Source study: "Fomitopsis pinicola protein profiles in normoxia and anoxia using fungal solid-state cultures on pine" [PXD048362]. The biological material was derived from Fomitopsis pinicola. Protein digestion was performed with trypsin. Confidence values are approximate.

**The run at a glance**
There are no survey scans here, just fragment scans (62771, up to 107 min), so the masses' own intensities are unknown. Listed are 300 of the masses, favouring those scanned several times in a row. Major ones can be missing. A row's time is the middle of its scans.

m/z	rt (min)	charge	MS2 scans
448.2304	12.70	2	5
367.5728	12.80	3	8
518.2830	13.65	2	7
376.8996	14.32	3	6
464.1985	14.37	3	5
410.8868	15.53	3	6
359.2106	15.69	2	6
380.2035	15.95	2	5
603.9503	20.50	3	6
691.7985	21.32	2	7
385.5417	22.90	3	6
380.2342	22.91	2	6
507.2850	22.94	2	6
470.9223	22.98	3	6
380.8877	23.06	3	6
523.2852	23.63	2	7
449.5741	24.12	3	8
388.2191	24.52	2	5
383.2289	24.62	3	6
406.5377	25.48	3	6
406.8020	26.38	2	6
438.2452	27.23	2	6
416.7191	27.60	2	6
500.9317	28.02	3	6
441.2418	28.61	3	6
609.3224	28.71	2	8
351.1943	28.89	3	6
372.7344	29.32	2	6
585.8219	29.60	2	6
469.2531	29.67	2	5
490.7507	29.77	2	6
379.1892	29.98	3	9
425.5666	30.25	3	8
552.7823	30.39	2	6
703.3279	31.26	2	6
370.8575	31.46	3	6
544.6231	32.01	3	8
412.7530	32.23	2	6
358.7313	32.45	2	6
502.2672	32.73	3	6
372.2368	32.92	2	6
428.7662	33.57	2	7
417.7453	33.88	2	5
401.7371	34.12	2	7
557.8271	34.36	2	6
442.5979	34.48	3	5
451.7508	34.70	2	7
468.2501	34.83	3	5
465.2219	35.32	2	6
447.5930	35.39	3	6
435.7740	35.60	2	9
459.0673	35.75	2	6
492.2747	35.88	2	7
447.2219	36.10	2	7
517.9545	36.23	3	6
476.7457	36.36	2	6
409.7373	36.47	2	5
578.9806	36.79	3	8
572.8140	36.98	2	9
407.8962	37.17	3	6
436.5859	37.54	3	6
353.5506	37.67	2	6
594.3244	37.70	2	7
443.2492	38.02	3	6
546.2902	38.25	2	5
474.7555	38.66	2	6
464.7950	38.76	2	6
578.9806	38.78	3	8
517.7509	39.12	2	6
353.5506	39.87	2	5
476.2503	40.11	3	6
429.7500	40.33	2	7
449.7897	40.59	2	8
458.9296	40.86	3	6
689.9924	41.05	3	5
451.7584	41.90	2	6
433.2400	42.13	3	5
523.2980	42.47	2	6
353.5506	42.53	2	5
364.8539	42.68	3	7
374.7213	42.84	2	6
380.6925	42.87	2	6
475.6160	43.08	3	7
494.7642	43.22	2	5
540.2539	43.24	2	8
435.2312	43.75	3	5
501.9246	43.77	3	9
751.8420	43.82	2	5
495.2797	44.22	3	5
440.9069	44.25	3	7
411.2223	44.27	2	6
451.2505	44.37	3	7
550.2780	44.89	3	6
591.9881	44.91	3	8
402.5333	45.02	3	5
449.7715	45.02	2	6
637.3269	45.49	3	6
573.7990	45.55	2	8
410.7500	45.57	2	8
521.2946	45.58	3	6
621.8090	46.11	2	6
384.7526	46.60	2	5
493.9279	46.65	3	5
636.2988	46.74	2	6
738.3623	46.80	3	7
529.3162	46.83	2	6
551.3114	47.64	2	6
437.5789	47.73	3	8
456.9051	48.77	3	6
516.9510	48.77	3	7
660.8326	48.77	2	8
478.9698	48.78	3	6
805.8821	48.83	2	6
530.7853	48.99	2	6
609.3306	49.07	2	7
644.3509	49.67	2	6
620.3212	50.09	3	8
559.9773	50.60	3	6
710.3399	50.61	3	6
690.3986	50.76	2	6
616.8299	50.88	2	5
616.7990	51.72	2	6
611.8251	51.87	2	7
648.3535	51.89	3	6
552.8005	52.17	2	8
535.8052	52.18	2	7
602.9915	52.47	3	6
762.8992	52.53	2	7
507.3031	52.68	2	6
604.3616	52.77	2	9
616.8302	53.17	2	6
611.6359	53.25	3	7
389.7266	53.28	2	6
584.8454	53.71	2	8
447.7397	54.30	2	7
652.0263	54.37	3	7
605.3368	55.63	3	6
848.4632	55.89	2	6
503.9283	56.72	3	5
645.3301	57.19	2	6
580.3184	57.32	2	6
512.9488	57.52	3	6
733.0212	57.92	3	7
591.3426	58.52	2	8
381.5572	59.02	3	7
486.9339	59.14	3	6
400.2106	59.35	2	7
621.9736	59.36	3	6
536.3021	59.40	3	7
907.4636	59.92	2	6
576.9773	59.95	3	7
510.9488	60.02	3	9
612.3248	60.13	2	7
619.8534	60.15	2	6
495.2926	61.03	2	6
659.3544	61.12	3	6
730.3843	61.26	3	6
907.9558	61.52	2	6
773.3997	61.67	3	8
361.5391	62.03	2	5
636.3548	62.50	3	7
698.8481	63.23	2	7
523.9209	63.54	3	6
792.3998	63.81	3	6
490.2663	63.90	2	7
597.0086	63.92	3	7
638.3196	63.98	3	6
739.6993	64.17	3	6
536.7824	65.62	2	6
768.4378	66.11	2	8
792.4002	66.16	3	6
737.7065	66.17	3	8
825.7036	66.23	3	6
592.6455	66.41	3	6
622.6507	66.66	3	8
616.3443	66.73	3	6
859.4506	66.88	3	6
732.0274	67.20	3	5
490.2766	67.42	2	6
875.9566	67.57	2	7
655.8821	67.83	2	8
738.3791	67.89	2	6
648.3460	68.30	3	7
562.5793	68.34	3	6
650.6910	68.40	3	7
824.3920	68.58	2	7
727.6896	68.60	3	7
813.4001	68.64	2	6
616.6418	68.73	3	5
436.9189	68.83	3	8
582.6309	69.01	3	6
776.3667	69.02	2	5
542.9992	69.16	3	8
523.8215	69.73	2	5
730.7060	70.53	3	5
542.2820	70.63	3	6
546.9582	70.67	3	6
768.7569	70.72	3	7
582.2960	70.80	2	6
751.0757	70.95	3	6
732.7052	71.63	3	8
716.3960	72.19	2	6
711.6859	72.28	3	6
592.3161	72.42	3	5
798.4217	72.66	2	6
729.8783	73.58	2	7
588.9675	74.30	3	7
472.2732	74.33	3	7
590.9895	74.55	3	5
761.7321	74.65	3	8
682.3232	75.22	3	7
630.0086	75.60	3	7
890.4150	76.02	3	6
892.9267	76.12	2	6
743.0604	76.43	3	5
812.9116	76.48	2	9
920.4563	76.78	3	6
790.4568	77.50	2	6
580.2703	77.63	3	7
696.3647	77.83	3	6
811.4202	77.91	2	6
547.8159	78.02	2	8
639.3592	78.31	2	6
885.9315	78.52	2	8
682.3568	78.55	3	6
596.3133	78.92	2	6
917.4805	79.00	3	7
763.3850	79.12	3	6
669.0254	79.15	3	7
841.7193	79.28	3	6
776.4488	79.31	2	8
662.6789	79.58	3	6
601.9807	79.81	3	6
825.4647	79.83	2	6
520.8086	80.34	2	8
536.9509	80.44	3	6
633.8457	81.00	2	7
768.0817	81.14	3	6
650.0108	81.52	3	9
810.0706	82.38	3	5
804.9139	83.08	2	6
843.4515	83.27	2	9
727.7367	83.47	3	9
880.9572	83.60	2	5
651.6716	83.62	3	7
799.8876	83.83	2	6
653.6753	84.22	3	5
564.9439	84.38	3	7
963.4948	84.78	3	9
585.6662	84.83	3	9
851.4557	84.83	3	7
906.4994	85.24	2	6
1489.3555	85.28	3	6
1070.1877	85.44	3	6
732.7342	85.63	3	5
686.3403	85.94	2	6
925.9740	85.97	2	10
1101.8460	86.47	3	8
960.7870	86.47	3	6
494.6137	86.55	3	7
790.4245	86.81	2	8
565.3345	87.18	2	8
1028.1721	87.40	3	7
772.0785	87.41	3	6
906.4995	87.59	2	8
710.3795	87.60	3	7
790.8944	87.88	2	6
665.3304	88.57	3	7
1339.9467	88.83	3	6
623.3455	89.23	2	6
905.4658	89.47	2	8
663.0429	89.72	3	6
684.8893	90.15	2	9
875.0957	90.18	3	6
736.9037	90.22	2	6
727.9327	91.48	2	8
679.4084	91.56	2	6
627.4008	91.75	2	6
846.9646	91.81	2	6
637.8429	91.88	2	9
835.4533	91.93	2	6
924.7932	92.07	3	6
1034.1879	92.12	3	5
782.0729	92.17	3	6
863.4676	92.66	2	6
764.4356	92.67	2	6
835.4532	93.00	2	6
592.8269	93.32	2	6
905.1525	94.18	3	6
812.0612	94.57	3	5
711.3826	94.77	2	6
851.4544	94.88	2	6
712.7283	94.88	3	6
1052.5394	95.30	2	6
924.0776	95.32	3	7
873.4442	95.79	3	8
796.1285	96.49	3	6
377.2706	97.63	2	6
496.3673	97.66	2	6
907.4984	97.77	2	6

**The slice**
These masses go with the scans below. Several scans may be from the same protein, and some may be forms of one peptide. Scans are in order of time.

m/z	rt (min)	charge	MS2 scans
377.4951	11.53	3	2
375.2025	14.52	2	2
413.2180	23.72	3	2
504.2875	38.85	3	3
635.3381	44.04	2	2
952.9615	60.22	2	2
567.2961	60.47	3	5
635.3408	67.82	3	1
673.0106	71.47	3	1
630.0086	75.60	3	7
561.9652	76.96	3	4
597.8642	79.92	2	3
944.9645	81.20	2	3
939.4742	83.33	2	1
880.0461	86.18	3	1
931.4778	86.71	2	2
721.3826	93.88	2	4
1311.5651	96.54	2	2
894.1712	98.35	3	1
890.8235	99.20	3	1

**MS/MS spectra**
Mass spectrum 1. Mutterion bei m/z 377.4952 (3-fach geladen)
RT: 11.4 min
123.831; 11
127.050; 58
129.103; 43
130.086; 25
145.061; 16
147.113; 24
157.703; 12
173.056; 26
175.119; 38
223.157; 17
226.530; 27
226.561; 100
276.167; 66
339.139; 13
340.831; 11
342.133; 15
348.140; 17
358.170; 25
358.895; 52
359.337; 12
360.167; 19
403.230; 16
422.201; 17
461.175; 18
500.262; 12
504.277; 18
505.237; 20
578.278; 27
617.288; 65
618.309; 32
Annotation: y1-H2O (129.103), y5 (578.278), b2 (173.056), y6²⁺ (358.170), y1-NH3 (130.086), y1 (147.113), y8²⁺ (422.201), a2 (145.061)
Call: GDDGAHSTNEK (secure, 99%)
From: Peptidase M20 dimerisation domain-containing protein (FOMPIDRAFT_1021435, S8EL29, Fomitopsis schrenkii)

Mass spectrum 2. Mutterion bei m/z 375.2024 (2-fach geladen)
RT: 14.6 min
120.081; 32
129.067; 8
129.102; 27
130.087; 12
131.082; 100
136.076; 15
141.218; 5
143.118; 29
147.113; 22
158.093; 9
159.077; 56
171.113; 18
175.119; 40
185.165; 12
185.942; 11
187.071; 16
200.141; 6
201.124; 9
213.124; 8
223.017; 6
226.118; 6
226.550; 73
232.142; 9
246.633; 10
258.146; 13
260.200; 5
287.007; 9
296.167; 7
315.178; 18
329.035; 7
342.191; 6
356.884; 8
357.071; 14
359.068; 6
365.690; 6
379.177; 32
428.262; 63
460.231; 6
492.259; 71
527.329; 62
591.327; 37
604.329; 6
Annotation: a2 (131.082), y4 (492.259), y4-CH4SO (428.262), y5-CH4SO (527.329), b2 (159.077), y1 (175.119), y5 (591.327), y3 (379.177), AV-CO internal (143.118), y3-CH4SO (315.178), AV internal (171.113), b3 (258.146), y4²⁺ (246.633), y2 (232.142), y1-NH3 (158.093), y5²⁺ (296.167)
Call: SAVLM(+15.99)GR (favoured, 75%) or another sequence or form (outside chance, 25%)
From: Peptidase M20 dimerisation domain-containing protein (FOMPIDRAFT_1021435, S8EL29, Fomitopsis schrenkii), if the peptide is right

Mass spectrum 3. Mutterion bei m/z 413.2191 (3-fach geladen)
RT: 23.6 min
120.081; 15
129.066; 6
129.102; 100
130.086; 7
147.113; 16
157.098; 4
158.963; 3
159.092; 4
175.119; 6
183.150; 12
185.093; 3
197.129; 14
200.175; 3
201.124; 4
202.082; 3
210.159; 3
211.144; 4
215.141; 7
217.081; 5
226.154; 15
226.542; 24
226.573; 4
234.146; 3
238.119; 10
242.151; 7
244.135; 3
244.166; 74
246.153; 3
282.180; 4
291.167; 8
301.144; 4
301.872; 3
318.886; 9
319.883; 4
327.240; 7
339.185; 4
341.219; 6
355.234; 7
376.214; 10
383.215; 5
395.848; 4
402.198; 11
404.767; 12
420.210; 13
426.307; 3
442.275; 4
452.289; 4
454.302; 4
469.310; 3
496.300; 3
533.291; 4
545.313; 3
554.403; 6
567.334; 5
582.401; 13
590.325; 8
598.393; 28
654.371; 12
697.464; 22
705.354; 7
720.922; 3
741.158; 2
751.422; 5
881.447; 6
Annotation: y1-H2O (129.102), y1 (147.113), imm. F (120.081), y4 (420.210), y4-H2O (402.198), y3 (291.167), y1-NH3 (130.086), b6 (705.354), y8 (881.447), a2 (201.124), y5 (533.291), y2 (234.146)
Call: LDKSNFIEGSK (secure, 99%)
From: Peptidase M20 dimerisation domain-containing protein (FOMPIDRAFT_1021435, S8EL29, Fomitopsis schrenkii)

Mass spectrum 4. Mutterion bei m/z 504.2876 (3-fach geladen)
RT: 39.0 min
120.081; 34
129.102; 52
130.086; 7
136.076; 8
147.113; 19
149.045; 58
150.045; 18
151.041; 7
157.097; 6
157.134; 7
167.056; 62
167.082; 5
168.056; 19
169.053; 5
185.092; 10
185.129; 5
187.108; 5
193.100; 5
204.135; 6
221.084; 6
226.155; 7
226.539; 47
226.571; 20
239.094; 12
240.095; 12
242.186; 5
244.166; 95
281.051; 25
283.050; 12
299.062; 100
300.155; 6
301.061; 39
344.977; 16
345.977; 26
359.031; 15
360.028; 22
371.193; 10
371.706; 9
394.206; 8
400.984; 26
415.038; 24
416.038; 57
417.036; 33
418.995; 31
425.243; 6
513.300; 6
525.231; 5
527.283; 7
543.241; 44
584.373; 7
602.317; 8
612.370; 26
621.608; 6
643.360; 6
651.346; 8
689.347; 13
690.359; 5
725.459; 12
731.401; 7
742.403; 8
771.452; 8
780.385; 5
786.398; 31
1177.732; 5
Annotation: y2 (244.166), y1-H2O (129.102), y8 (786.398), b6 (612.370), y1 (147.113), y7 (689.347), b7 (725.459), y6 (602.317), y2-H2O (226.155), a6 (584.373), y1-NH3 (130.086), b4-NH3 (425.243), b2 (242.186)
Call: LKEAVAIPSVSGDPK (secure, 99%)
From: Peptidase M20 dimerisation domain-containing protein (FOMPIDRAFT_1021435, S8EL29, Fomitopsis schrenkii)

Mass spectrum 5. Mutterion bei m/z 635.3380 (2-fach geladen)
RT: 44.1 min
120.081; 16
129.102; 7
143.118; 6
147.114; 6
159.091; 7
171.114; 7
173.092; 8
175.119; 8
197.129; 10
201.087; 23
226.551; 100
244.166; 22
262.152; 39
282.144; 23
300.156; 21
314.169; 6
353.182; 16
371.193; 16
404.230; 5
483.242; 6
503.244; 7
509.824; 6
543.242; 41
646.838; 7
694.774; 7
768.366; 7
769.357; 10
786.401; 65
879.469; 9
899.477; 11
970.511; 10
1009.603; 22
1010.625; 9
Against scan 4, this peptide measures about 241.18 Da lighter. Shared peaks include scan 4's y1, y2 and y8. Moved by the same mass: that scan's b6 to 371.193 (b4 here).
Annotation: y8 (786.401), PSVSGD internal (543.242), b2 (201.087), b3-H2O (282.144), y2 (244.166), b3 (300.156), b4 (371.193), b4-H2O (353.182), y9 (899.477), y10 (970.511), a2 (173.092), y1-H2O (129.102), y5 (503.244), AV internal (171.114), y1 (147.114), AV-CO internal (143.118)
Call: EAVAIPSVSGDPK (secure, 99%)
From: Peptidase M20 dimerisation domain-containing protein (FOMPIDRAFT_1021435, S8EL29, Fomitopsis schrenkii)

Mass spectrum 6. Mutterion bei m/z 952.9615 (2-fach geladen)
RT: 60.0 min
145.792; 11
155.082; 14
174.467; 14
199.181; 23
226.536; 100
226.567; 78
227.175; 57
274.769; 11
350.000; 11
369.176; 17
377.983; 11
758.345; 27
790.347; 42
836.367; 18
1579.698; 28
Annotation: b2 (227.175), y15²⁺ (790.347), y15 (1579.698), y15-CH4SO²⁺ (758.345), a2 (199.181), y8 (836.367), PGVD internal (369.176)
Call: ILVPGVDEM(+15.99)VSAASDEEK (uncertain, 60%) or another sequence or form (uncertain, 40%)
From: Peptidase M20 dimerisation domain-containing protein (FOMPIDRAFT_1021435, S8EL29, Fomitopsis schrenkii), if the peptide is right

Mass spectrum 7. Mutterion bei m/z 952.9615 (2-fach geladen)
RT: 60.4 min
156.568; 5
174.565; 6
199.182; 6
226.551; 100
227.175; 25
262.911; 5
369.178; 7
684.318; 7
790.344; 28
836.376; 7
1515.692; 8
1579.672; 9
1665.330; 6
Annotation: y15²⁺ (790.344), b2 (227.175), y15 (1579.672), y8 (836.376), PGVD internal (369.178), a2 (199.182)
Call: ILVPGVDEM(+15.99)VSAASDEEK (uncertain, 60%) or another sequence or form (uncertain, 40%)
From: Peptidase M20 dimerisation domain-containing protein (FOMPIDRAFT_1021435, S8EL29, Fomitopsis schrenkii), if the peptide is right

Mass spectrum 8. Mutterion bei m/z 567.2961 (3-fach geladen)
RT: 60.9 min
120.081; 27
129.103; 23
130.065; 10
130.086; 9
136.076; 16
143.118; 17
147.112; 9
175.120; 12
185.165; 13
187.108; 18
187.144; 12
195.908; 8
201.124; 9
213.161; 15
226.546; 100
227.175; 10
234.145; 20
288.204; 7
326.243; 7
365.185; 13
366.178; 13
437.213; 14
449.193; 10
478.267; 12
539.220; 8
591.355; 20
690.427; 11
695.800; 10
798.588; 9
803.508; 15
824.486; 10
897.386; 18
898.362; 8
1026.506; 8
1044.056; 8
Annotation: y1-H2O (129.103), y5 (591.355), y2 (234.145), b8 (897.386), a2 (143.118), y7 (803.508), b4 (437.213), y3 (365.185), VHE internal (366.178), y4 (478.267), y6 (690.427), b8²⁺ (449.193), y1 (147.112), y1-NH3 (130.086), LVI internal (326.243)
Call: AVHEPM(+15.99)TDLVILMSK (secure, 99%)
From: Peptidase M20 dimerisation domain-containing protein (FOMPIDRAFT_1021435, S8EL29, Fomitopsis schrenkii)

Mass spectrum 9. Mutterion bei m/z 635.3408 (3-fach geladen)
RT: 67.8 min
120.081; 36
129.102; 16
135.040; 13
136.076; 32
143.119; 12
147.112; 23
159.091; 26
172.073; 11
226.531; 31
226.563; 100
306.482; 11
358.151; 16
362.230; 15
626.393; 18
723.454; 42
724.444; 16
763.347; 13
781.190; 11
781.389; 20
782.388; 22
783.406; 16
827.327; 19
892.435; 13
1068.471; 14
Annotation: y7 (723.454), b7 (827.327), y6 (626.393), y7²⁺ (362.230), b9 (1068.471)
Call: HIM(+15.99)DGQELQLPPAILGR (probable, 90%)
From: Peptidase M20 dimerisation domain-containing protein (FOMPIDRAFT_1021435, S8EL29, Fomitopsis schrenkii)

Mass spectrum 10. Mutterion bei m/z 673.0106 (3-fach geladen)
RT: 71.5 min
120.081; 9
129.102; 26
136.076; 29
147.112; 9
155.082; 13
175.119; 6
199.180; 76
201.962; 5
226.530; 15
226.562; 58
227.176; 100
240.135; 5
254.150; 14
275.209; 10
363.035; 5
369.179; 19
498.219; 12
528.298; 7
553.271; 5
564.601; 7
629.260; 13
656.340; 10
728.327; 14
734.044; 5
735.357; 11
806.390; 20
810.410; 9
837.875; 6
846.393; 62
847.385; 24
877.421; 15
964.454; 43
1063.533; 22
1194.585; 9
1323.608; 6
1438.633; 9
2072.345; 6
Annotation: b2 (227.176), a2 (199.180), y16²⁺ (846.393), y9 (964.454), y1-H2O (129.102), y10 (1063.533), y7 (806.390), PGVD internal (369.179), y8 (877.421), VPG internal (254.150), PGVDEM internal (629.260), PG internal (155.082), PGVDE internal (498.219), y6 (735.357), y2 (275.209), y1 (147.112), y13 (1438.633), y11 (1194.585), y16³⁺ (564.601), y12 (1323.608), y16-NH3²⁺ (837.875)
Call: ILVPGVDEMVSAASDEEKK (secure, 99%)
From: Peptidase M20 dimerisation domain-containing protein (FOMPIDRAFT_1021435, S8EL29, Fomitopsis schrenkii)

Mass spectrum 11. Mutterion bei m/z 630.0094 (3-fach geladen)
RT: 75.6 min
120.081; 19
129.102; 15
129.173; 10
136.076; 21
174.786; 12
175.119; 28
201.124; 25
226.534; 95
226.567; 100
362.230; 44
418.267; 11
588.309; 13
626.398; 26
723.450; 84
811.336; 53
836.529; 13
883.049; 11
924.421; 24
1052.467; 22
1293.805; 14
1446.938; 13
Against scan 9, this peptide measures about 15.99 Da lighter. The peaks in common include that scan's y6, y7 and y7²⁺. Shifted by that mass: scan 9's b7 to 811.336, b9 to 1052.467.
Annotation: y7 (723.450), b7 (811.336), y7²⁺ (362.230), y1 (175.119), y6 (626.398), b8 (924.421), b9 (1052.467), y8 (836.529)
Call: HIMDGQELQLPPAILGR (probable, 90%)
From: Peptidase M20 dimerisation domain-containing protein (FOMPIDRAFT_1021435, S8EL29, Fomitopsis schrenkii)

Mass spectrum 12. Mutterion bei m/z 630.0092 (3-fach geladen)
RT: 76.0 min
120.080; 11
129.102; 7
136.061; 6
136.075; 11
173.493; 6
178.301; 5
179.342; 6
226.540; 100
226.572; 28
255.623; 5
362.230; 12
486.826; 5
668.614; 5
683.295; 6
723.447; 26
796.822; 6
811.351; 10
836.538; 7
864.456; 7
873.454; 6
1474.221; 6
The same precursor as scan 11 and at about the same time. The peaks in common include scan 11's b7, y7, y7²⁺ and y8.
Annotation: y7 (723.447), y7²⁺ (362.230), b7 (811.351), y8 (836.538)
Call: HIMDGQELQLPPAILGR (uncertain, 60%) or another sequence or form (uncertain, 40%)
From: Peptidase M20 dimerisation domain-containing protein (FOMPIDRAFT_1021435, S8EL29, Fomitopsis schrenkii), if the peptide is right

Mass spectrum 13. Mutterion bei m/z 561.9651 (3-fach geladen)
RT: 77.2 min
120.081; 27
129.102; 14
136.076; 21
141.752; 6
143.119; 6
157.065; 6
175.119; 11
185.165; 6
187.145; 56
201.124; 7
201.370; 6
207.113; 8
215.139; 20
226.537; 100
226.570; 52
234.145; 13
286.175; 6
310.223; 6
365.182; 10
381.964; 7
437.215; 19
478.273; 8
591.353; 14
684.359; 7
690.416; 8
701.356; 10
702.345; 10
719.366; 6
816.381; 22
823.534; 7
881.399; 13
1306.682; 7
Against scan 8, the neutral mass is about 15.99 Da lighter. Shared peaks include scan 8's b4, y2, y3, y4, y5 and y6. Shifted by that mass: scan 8's b8 to 881.399.
Annotation: b4 (437.215), y1-H2O (129.102), y5 (591.353), b8 (881.399), y2 (234.145), y3 (365.182), y6 (690.416), y4 (478.273), a2 (143.119)
Call: AVHEPMTDLVILMSK (secure, 99%)
From: Peptidase M20 dimerisation domain-containing protein (FOMPIDRAFT_1021435, S8EL29, Fomitopsis schrenkii)

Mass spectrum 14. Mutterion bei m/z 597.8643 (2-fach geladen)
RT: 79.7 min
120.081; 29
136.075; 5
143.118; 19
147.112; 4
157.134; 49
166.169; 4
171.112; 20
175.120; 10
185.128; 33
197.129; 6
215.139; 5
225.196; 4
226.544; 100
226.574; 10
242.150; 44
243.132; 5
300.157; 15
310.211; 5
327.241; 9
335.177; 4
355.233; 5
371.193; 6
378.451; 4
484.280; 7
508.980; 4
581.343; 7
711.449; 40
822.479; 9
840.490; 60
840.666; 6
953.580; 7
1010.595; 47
Annotation: y7 (840.490), a2 (157.134), y9 (1010.595), b3 (242.150), y6 (711.449), b2 (185.128), LG internal (171.112), LG-CO internal (143.118), GLE internal (300.157), y1 (175.120), a4 (327.241), y7-H2O (822.479), y5-NH3 (581.343), y8 (953.580), b5 (484.280), PV internal (197.129), LPV internal (310.211), LE internal (243.132), LE-CO internal (215.139), b4 (355.233)
Call: ALGLELPVNLR (secure, 99%)
From: Peptidase M20 dimerisation domain-containing protein (FOMPIDRAFT_1021435, S8EL29, Fomitopsis schrenkii)

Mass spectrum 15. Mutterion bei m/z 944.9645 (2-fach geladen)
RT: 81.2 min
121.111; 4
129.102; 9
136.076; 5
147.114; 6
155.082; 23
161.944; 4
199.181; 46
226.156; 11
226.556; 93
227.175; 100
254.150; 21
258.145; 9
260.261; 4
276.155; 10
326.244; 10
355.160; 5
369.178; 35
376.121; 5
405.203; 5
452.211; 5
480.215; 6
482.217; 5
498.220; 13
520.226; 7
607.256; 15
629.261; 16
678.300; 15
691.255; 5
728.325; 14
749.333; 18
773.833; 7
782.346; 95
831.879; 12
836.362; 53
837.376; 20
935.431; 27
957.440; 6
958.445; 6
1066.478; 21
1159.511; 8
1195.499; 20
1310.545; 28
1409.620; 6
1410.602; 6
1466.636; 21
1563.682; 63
Relative to scan 10, this peptide measures about 128.10 Da lighter. Shared peaks include that scan's b2 and y1. Shifted by that mass: that scan's y6 to 607.256 (y5 here), y7 to 678.300 (y6 here), y8 to 749.333 (y7 here), y9 to 836.362 (y8 here), y10 to 935.431 (y9 here).
Annotation: b2 (227.175), y15²⁺ (782.346), y15 (1563.682), y8 (836.362), a2 (199.181), PGVD internal (369.178), y12 (1310.545), y9 (935.431), PG internal (155.082), y10 (1066.478), VPG internal (254.150), y14 (1466.636), y11 (1195.499), y7 (749.333), PGVDEM internal (629.261), y5 (607.256), y6 (678.300), PGVDE internal (498.220), y16²⁺ (831.879), b3 (326.244), y2 (276.155), y2-H2O (258.145), y1-H2O (129.102), y15-NH3²⁺ (773.833), y4 (520.226), y13 (1409.620), y1 (147.114), DEM internal (376.121), y3 (405.203)
Call: ILVPGVDEMVSAASDEEK (secure, 99%)
From: Peptidase M20 dimerisation domain-containing protein (FOMPIDRAFT_1021435, S8EL29, Fomitopsis schrenkii)

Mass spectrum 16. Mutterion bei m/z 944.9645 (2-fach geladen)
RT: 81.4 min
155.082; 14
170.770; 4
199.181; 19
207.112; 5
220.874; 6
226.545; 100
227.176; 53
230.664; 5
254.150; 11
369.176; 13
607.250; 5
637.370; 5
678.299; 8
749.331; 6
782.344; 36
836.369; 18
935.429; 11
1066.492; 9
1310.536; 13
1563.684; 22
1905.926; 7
The same precursor as scan 15 and at about the same time. The peaks in common include that scan's y6, y7, y8, y9, y10, y12, y15 and y15²⁺.
Annotation: b2 (227.176), y15²⁺ (782.344), y15 (1563.684), a2 (199.181), y8 (836.369), PG internal (155.082), y12 (1310.536), PGVD internal (369.176), y9 (935.429), VPG internal (254.150), y10 (1066.492), y6 (678.299), y7 (749.331), y5 (607.250)
Call: ILVPGVDEMVSAASDEEK (secure, 99%)
From: Peptidase M20 dimerisation domain-containing protein (FOMPIDRAFT_1021435, S8EL29, Fomitopsis schrenkii)

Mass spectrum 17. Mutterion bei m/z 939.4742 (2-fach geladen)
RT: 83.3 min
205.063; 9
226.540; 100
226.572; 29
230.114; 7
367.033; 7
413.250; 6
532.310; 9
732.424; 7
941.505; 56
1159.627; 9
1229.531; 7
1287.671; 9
Annotation: y12 (1287.671), y11 (1159.627), y5 (532.310), b2 (205.063), y7 (732.424)
Call: M(+15.99)GSWLQGQLESLGVQTK (probable, 90%)
From: Peptidase M20 dimerisation domain-containing protein (FOMPIDRAFT_1021435, S8EL29, Fomitopsis schrenkii)

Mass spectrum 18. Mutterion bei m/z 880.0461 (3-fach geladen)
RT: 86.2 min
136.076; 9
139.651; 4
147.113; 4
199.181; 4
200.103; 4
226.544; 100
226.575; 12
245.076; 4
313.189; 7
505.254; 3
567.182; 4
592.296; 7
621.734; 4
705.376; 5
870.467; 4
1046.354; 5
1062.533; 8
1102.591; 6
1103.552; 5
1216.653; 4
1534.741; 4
Annotation: y10 (1062.533), y6 (592.296), y7 (705.376), b8 (1046.354), y1 (147.113), y5 (505.254)
Call: FC(+57.02)FEGM(+15.99)EESGSEGLDELISSEAAK (probable, 90%)
From: Peptidase M20 dimerisation domain-containing protein (FOMPIDRAFT_1021435, S8EL29, Fomitopsis schrenkii)

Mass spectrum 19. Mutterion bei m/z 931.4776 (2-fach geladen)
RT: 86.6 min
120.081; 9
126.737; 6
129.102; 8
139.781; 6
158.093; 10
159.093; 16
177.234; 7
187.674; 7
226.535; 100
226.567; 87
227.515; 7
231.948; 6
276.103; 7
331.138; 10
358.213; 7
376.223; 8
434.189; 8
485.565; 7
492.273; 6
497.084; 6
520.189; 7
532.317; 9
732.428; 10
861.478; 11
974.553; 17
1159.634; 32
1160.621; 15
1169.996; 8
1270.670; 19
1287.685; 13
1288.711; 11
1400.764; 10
Compared with scan 17, the neutral mass is about 15.99 Da lighter. Shared peaks include scan 17's y5, y7, y11 and y12.
Annotation: y11 (1159.634), y12-NH3 (1270.670), y9 (974.553), imm. W (159.093), y12 (1287.685), y8 (861.478), y7 (732.428), y13 (1400.764), y5 (532.317), y1-H2O (129.102), y3 (376.223), y3-H2O (358.213), b3 (276.103)
Call: MGSWLQGQLESLGVQTK (secure, 99%)
From: Peptidase M20 dimerisation domain-containing protein (FOMPIDRAFT_1021435, S8EL29, Fomitopsis schrenkii)

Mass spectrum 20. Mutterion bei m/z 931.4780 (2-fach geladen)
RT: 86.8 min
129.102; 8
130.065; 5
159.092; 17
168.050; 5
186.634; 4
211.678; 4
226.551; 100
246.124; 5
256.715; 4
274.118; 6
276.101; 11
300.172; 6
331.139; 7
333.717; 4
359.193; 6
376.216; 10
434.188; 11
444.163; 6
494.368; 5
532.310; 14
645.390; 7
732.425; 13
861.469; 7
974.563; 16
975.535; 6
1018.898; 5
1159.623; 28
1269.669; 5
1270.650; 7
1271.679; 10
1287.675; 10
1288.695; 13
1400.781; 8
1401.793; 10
The same precursor as scan 19 and at about the same time. Shared peaks include scan 19's y3, y5, y7, y8, y9, y11, y12 and y13.
Annotation: y11 (1159.623), imm. W (159.092), y9 (974.563), y5 (532.310), y7 (732.425), b3 (276.101), y12 (1287.675), y13 iso1 (1401.793), y3 (376.216), y13 (1400.781), y1-H2O (129.102), y12-NH3 (1270.650), y8 (861.469), GSW internal (331.139), y6 (645.390), WL internal (300.172), SW internal (274.118), y3-NH3 (359.193), b4-H2O (444.163), y12-H2O (1269.669), SW-CO internal (246.124)
Call: MGSWLQGQLESLGVQTK (secure, 99%)
From: Peptidase M20 dimerisation domain-containing protein (FOMPIDRAFT_1021435, S8EL29, Fomitopsis schrenkii)

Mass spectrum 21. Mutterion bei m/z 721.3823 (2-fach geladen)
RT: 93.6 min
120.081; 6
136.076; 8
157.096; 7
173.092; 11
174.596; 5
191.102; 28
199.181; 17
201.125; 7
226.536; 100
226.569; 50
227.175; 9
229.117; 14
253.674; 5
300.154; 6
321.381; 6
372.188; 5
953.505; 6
Annotation: y2 (191.102), a2 (199.181), y2-H2O (173.092), b2 (227.175), imm. Y (136.076), b8 (953.505), y5-H2O (372.188)
Call: LLGTYLYEVGAATA (uncertain, 60%) or another sequence or form (uncertain, 40%)
From: Peptidase M20 dimerisation domain-containing protein (FOMPIDRAFT_1021435, S8EL29, Fomitopsis schrenkii), if the peptide is right

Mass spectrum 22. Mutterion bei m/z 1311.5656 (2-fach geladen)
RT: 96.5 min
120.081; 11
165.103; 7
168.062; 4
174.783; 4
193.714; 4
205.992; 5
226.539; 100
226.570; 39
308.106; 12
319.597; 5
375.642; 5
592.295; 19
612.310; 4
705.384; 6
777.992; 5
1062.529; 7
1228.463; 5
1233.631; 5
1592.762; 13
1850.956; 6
Against scan 18, this peptide measures about 16.00 Da lighter. The peaks in common include that scan's y6, y7 and y10.
Annotation: y6 (592.295), y16 (1592.762), b2 (308.106), imm. F (120.081), y10 (1062.529), y7 (705.384)
Call: FC(+57.02)FEGMEESGSEGLDELISSEAAK (uncertain, 60%) or another sequence or form (uncertain, 40%)
From: Peptidase M20 dimerisation domain-containing protein (FOMPIDRAFT_1021435, S8EL29, Fomitopsis schrenkii), if the peptide is right

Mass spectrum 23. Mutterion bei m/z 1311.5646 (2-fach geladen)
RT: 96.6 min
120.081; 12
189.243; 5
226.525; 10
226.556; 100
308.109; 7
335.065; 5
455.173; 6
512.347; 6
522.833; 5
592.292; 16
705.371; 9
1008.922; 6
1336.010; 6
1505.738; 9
Annotation: y6 (592.292), imm. F (120.081), y15 (1505.738), y7 (705.371), b2 (308.109), b3 (455.173)
Call: FC(+57.02)FEGMEESGSEGLDELISSEAAK (uncertain, 60%) or another sequence or form (uncertain, 40%)
From: Peptidase M20 dimerisation domain-containing protein (FOMPIDRAFT_1021435, S8EL29, Fomitopsis schrenkii), if the peptide is right

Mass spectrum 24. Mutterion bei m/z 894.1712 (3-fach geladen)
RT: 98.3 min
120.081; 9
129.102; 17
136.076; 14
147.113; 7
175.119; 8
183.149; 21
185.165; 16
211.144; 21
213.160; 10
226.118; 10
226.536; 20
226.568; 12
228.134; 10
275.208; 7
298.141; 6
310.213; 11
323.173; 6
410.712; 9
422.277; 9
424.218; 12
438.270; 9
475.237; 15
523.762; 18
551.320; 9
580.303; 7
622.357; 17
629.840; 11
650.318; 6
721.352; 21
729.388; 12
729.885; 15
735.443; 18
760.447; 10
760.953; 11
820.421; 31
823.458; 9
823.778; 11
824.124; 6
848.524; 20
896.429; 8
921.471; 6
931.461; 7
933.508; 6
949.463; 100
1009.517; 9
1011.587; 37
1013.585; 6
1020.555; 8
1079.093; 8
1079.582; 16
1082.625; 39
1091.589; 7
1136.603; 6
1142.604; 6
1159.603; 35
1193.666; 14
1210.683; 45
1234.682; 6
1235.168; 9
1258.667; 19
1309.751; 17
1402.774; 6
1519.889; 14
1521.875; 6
Annotation: y10 (1210.683), y9 (1082.625), y8 (1011.587), y7 (848.524), b12 (1258.667), y6 (735.443), y5 (622.357), y1-H2O (129.102), y11 (1309.751), a2 (185.165), y10-NH3 (1193.666), y13 (1519.889), imm. Y (136.076), PPQT internal (424.218), b3 (310.213), y13²⁺ iso1 (760.953), y13²⁺ (760.447), b2 (213.160), y4 (551.320), y22³⁺ (823.458), imm. F (120.081), PLVQ internal (438.270), y3 (422.277), y1 (147.113), y2 (275.208), PPQ internal (323.173), b9 (933.508), PEA internal (298.141), y22²⁺ (1234.682), PPQTPE internal (650.318)
Call: LVPPQTPEAVEPLVQAYLLAEFKK (secure, 98%)
From: Peptidase M20 dimerisation domain-containing protein (FOMPIDRAFT_1021435, S8EL29, Fomitopsis schrenkii)

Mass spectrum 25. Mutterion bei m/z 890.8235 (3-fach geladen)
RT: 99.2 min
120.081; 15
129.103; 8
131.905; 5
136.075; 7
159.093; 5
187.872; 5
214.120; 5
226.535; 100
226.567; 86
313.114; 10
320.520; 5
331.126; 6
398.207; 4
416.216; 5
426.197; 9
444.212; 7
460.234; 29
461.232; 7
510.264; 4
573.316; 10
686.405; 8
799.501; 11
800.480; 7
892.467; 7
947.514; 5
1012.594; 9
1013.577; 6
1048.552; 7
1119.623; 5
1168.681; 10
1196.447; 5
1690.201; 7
Annotation: y4 (460.234), imm. F (120.081), y7 (799.501), b4-H2O (313.114), y5 (573.316), y11 (1168.681), b5-H2O (426.197), y9 (1012.594), y6 (686.405), b5 (444.212), b4 (331.126), a5 (416.216)
Call: EGGSIPVTLTFAESLGVNVLLLPMGR (probable, 90%)
From: Peptidase M20 dimerisation domain-containing protein (FOMPIDRAFT_1021435, S8EL29, Fomitopsis schrenkii)

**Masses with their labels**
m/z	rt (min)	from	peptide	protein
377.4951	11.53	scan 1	GDDGAHSTNEK	Peptidase M20 dimerisation domain-containing protein (S8EL29)
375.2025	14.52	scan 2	SAVLM(+15.99)GR (uncertain)	Peptidase M20 dimerisation domain-containing protein (S8EL29), if the peptide is right
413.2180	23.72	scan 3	LDKSNFIEGSK	Peptidase M20 dimerisation domain-containing protein (S8EL29)
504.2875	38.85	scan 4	LKEAVAIPSVSGDPK	Peptidase M20 dimerisation domain-containing protein (S8EL29)
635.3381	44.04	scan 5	EAVAIPSVSGDPK	Peptidase M20 dimerisation domain-containing protein (S8EL29)
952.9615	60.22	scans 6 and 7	ILVPGVDEM(+15.99)VSAASDEEK (uncertain)	Peptidase M20 dimerisation domain-containing protein (S8EL29), if the peptide is right
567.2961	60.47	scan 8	AVHEPM(+15.99)TDLVILMSK	Peptidase M20 dimerisation domain-containing protein (S8EL29)
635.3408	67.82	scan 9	HIM(+15.99)DGQELQLPPAILGR	Peptidase M20 dimerisation domain-containing protein (S8EL29)
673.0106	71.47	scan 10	ILVPGVDEMVSAASDEEKK	Peptidase M20 dimerisation domain-containing protein (S8EL29)
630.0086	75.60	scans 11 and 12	HIMDGQELQLPPAILGR	Peptidase M20 dimerisation domain-containing protein (S8EL29)
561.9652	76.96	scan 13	AVHEPMTDLVILMSK	Peptidase M20 dimerisation domain-containing protein (S8EL29)
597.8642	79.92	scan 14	ALGLELPVNLR	Peptidase M20 dimerisation domain-containing protein (S8EL29)
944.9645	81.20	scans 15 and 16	ILVPGVDEMVSAASDEEK	Peptidase M20 dimerisation domain-containing protein (S8EL29)
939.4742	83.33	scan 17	M(+15.99)GSWLQGQLESLGVQTK	Peptidase M20 dimerisation domain-containing protein (S8EL29)
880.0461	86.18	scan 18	FC(+57.02)FEGM(+15.99)EESGSEGLDELISSEAAK	Peptidase M20 dimerisation domain-containing protein (S8EL29)
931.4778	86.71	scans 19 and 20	MGSWLQGQLESLGVQTK	Peptidase M20 dimerisation domain-containing protein (S8EL29)
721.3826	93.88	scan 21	LLGTYLYEVGAATA (uncertain)	Peptidase M20 dimerisation domain-containing protein (S8EL29), if the peptide is right
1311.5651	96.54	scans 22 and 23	FC(+57.02)FEGMEESGSEGLDELISSEAAK (uncertain)	Peptidase M20 dimerisation domain-containing protein (S8EL29), if the peptide is right
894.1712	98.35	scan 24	LVPPQTPEAVEPLVQAYLLAEFKK	Peptidase M20 dimerisation domain-containing protein (S8EL29)
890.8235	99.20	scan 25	EGGSIPVTLTFAESLGVNVLLLPMGR	Peptidase M20 dimerisation domain-containing protein (S8EL29)

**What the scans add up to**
- Scans 1, 3, 4, 5, 8, 9, 10, 11, 13, 14, 15, 16, 17, 18, 19, 20, 24 and 25: 13 peptides of Peptidase M20 dimerisation domain-containing protein (FOMPIDRAFT_1021435, S8EL29, Fomitopsis schrenkii). These scans cover residues 22-36, 44-60, 67-83, 150-184, 240-254, 262-280, 349-372 and 419-466 of its 480 residues. Scans 2, 6, 7, 12, 21, 22 and 23 may belong here too.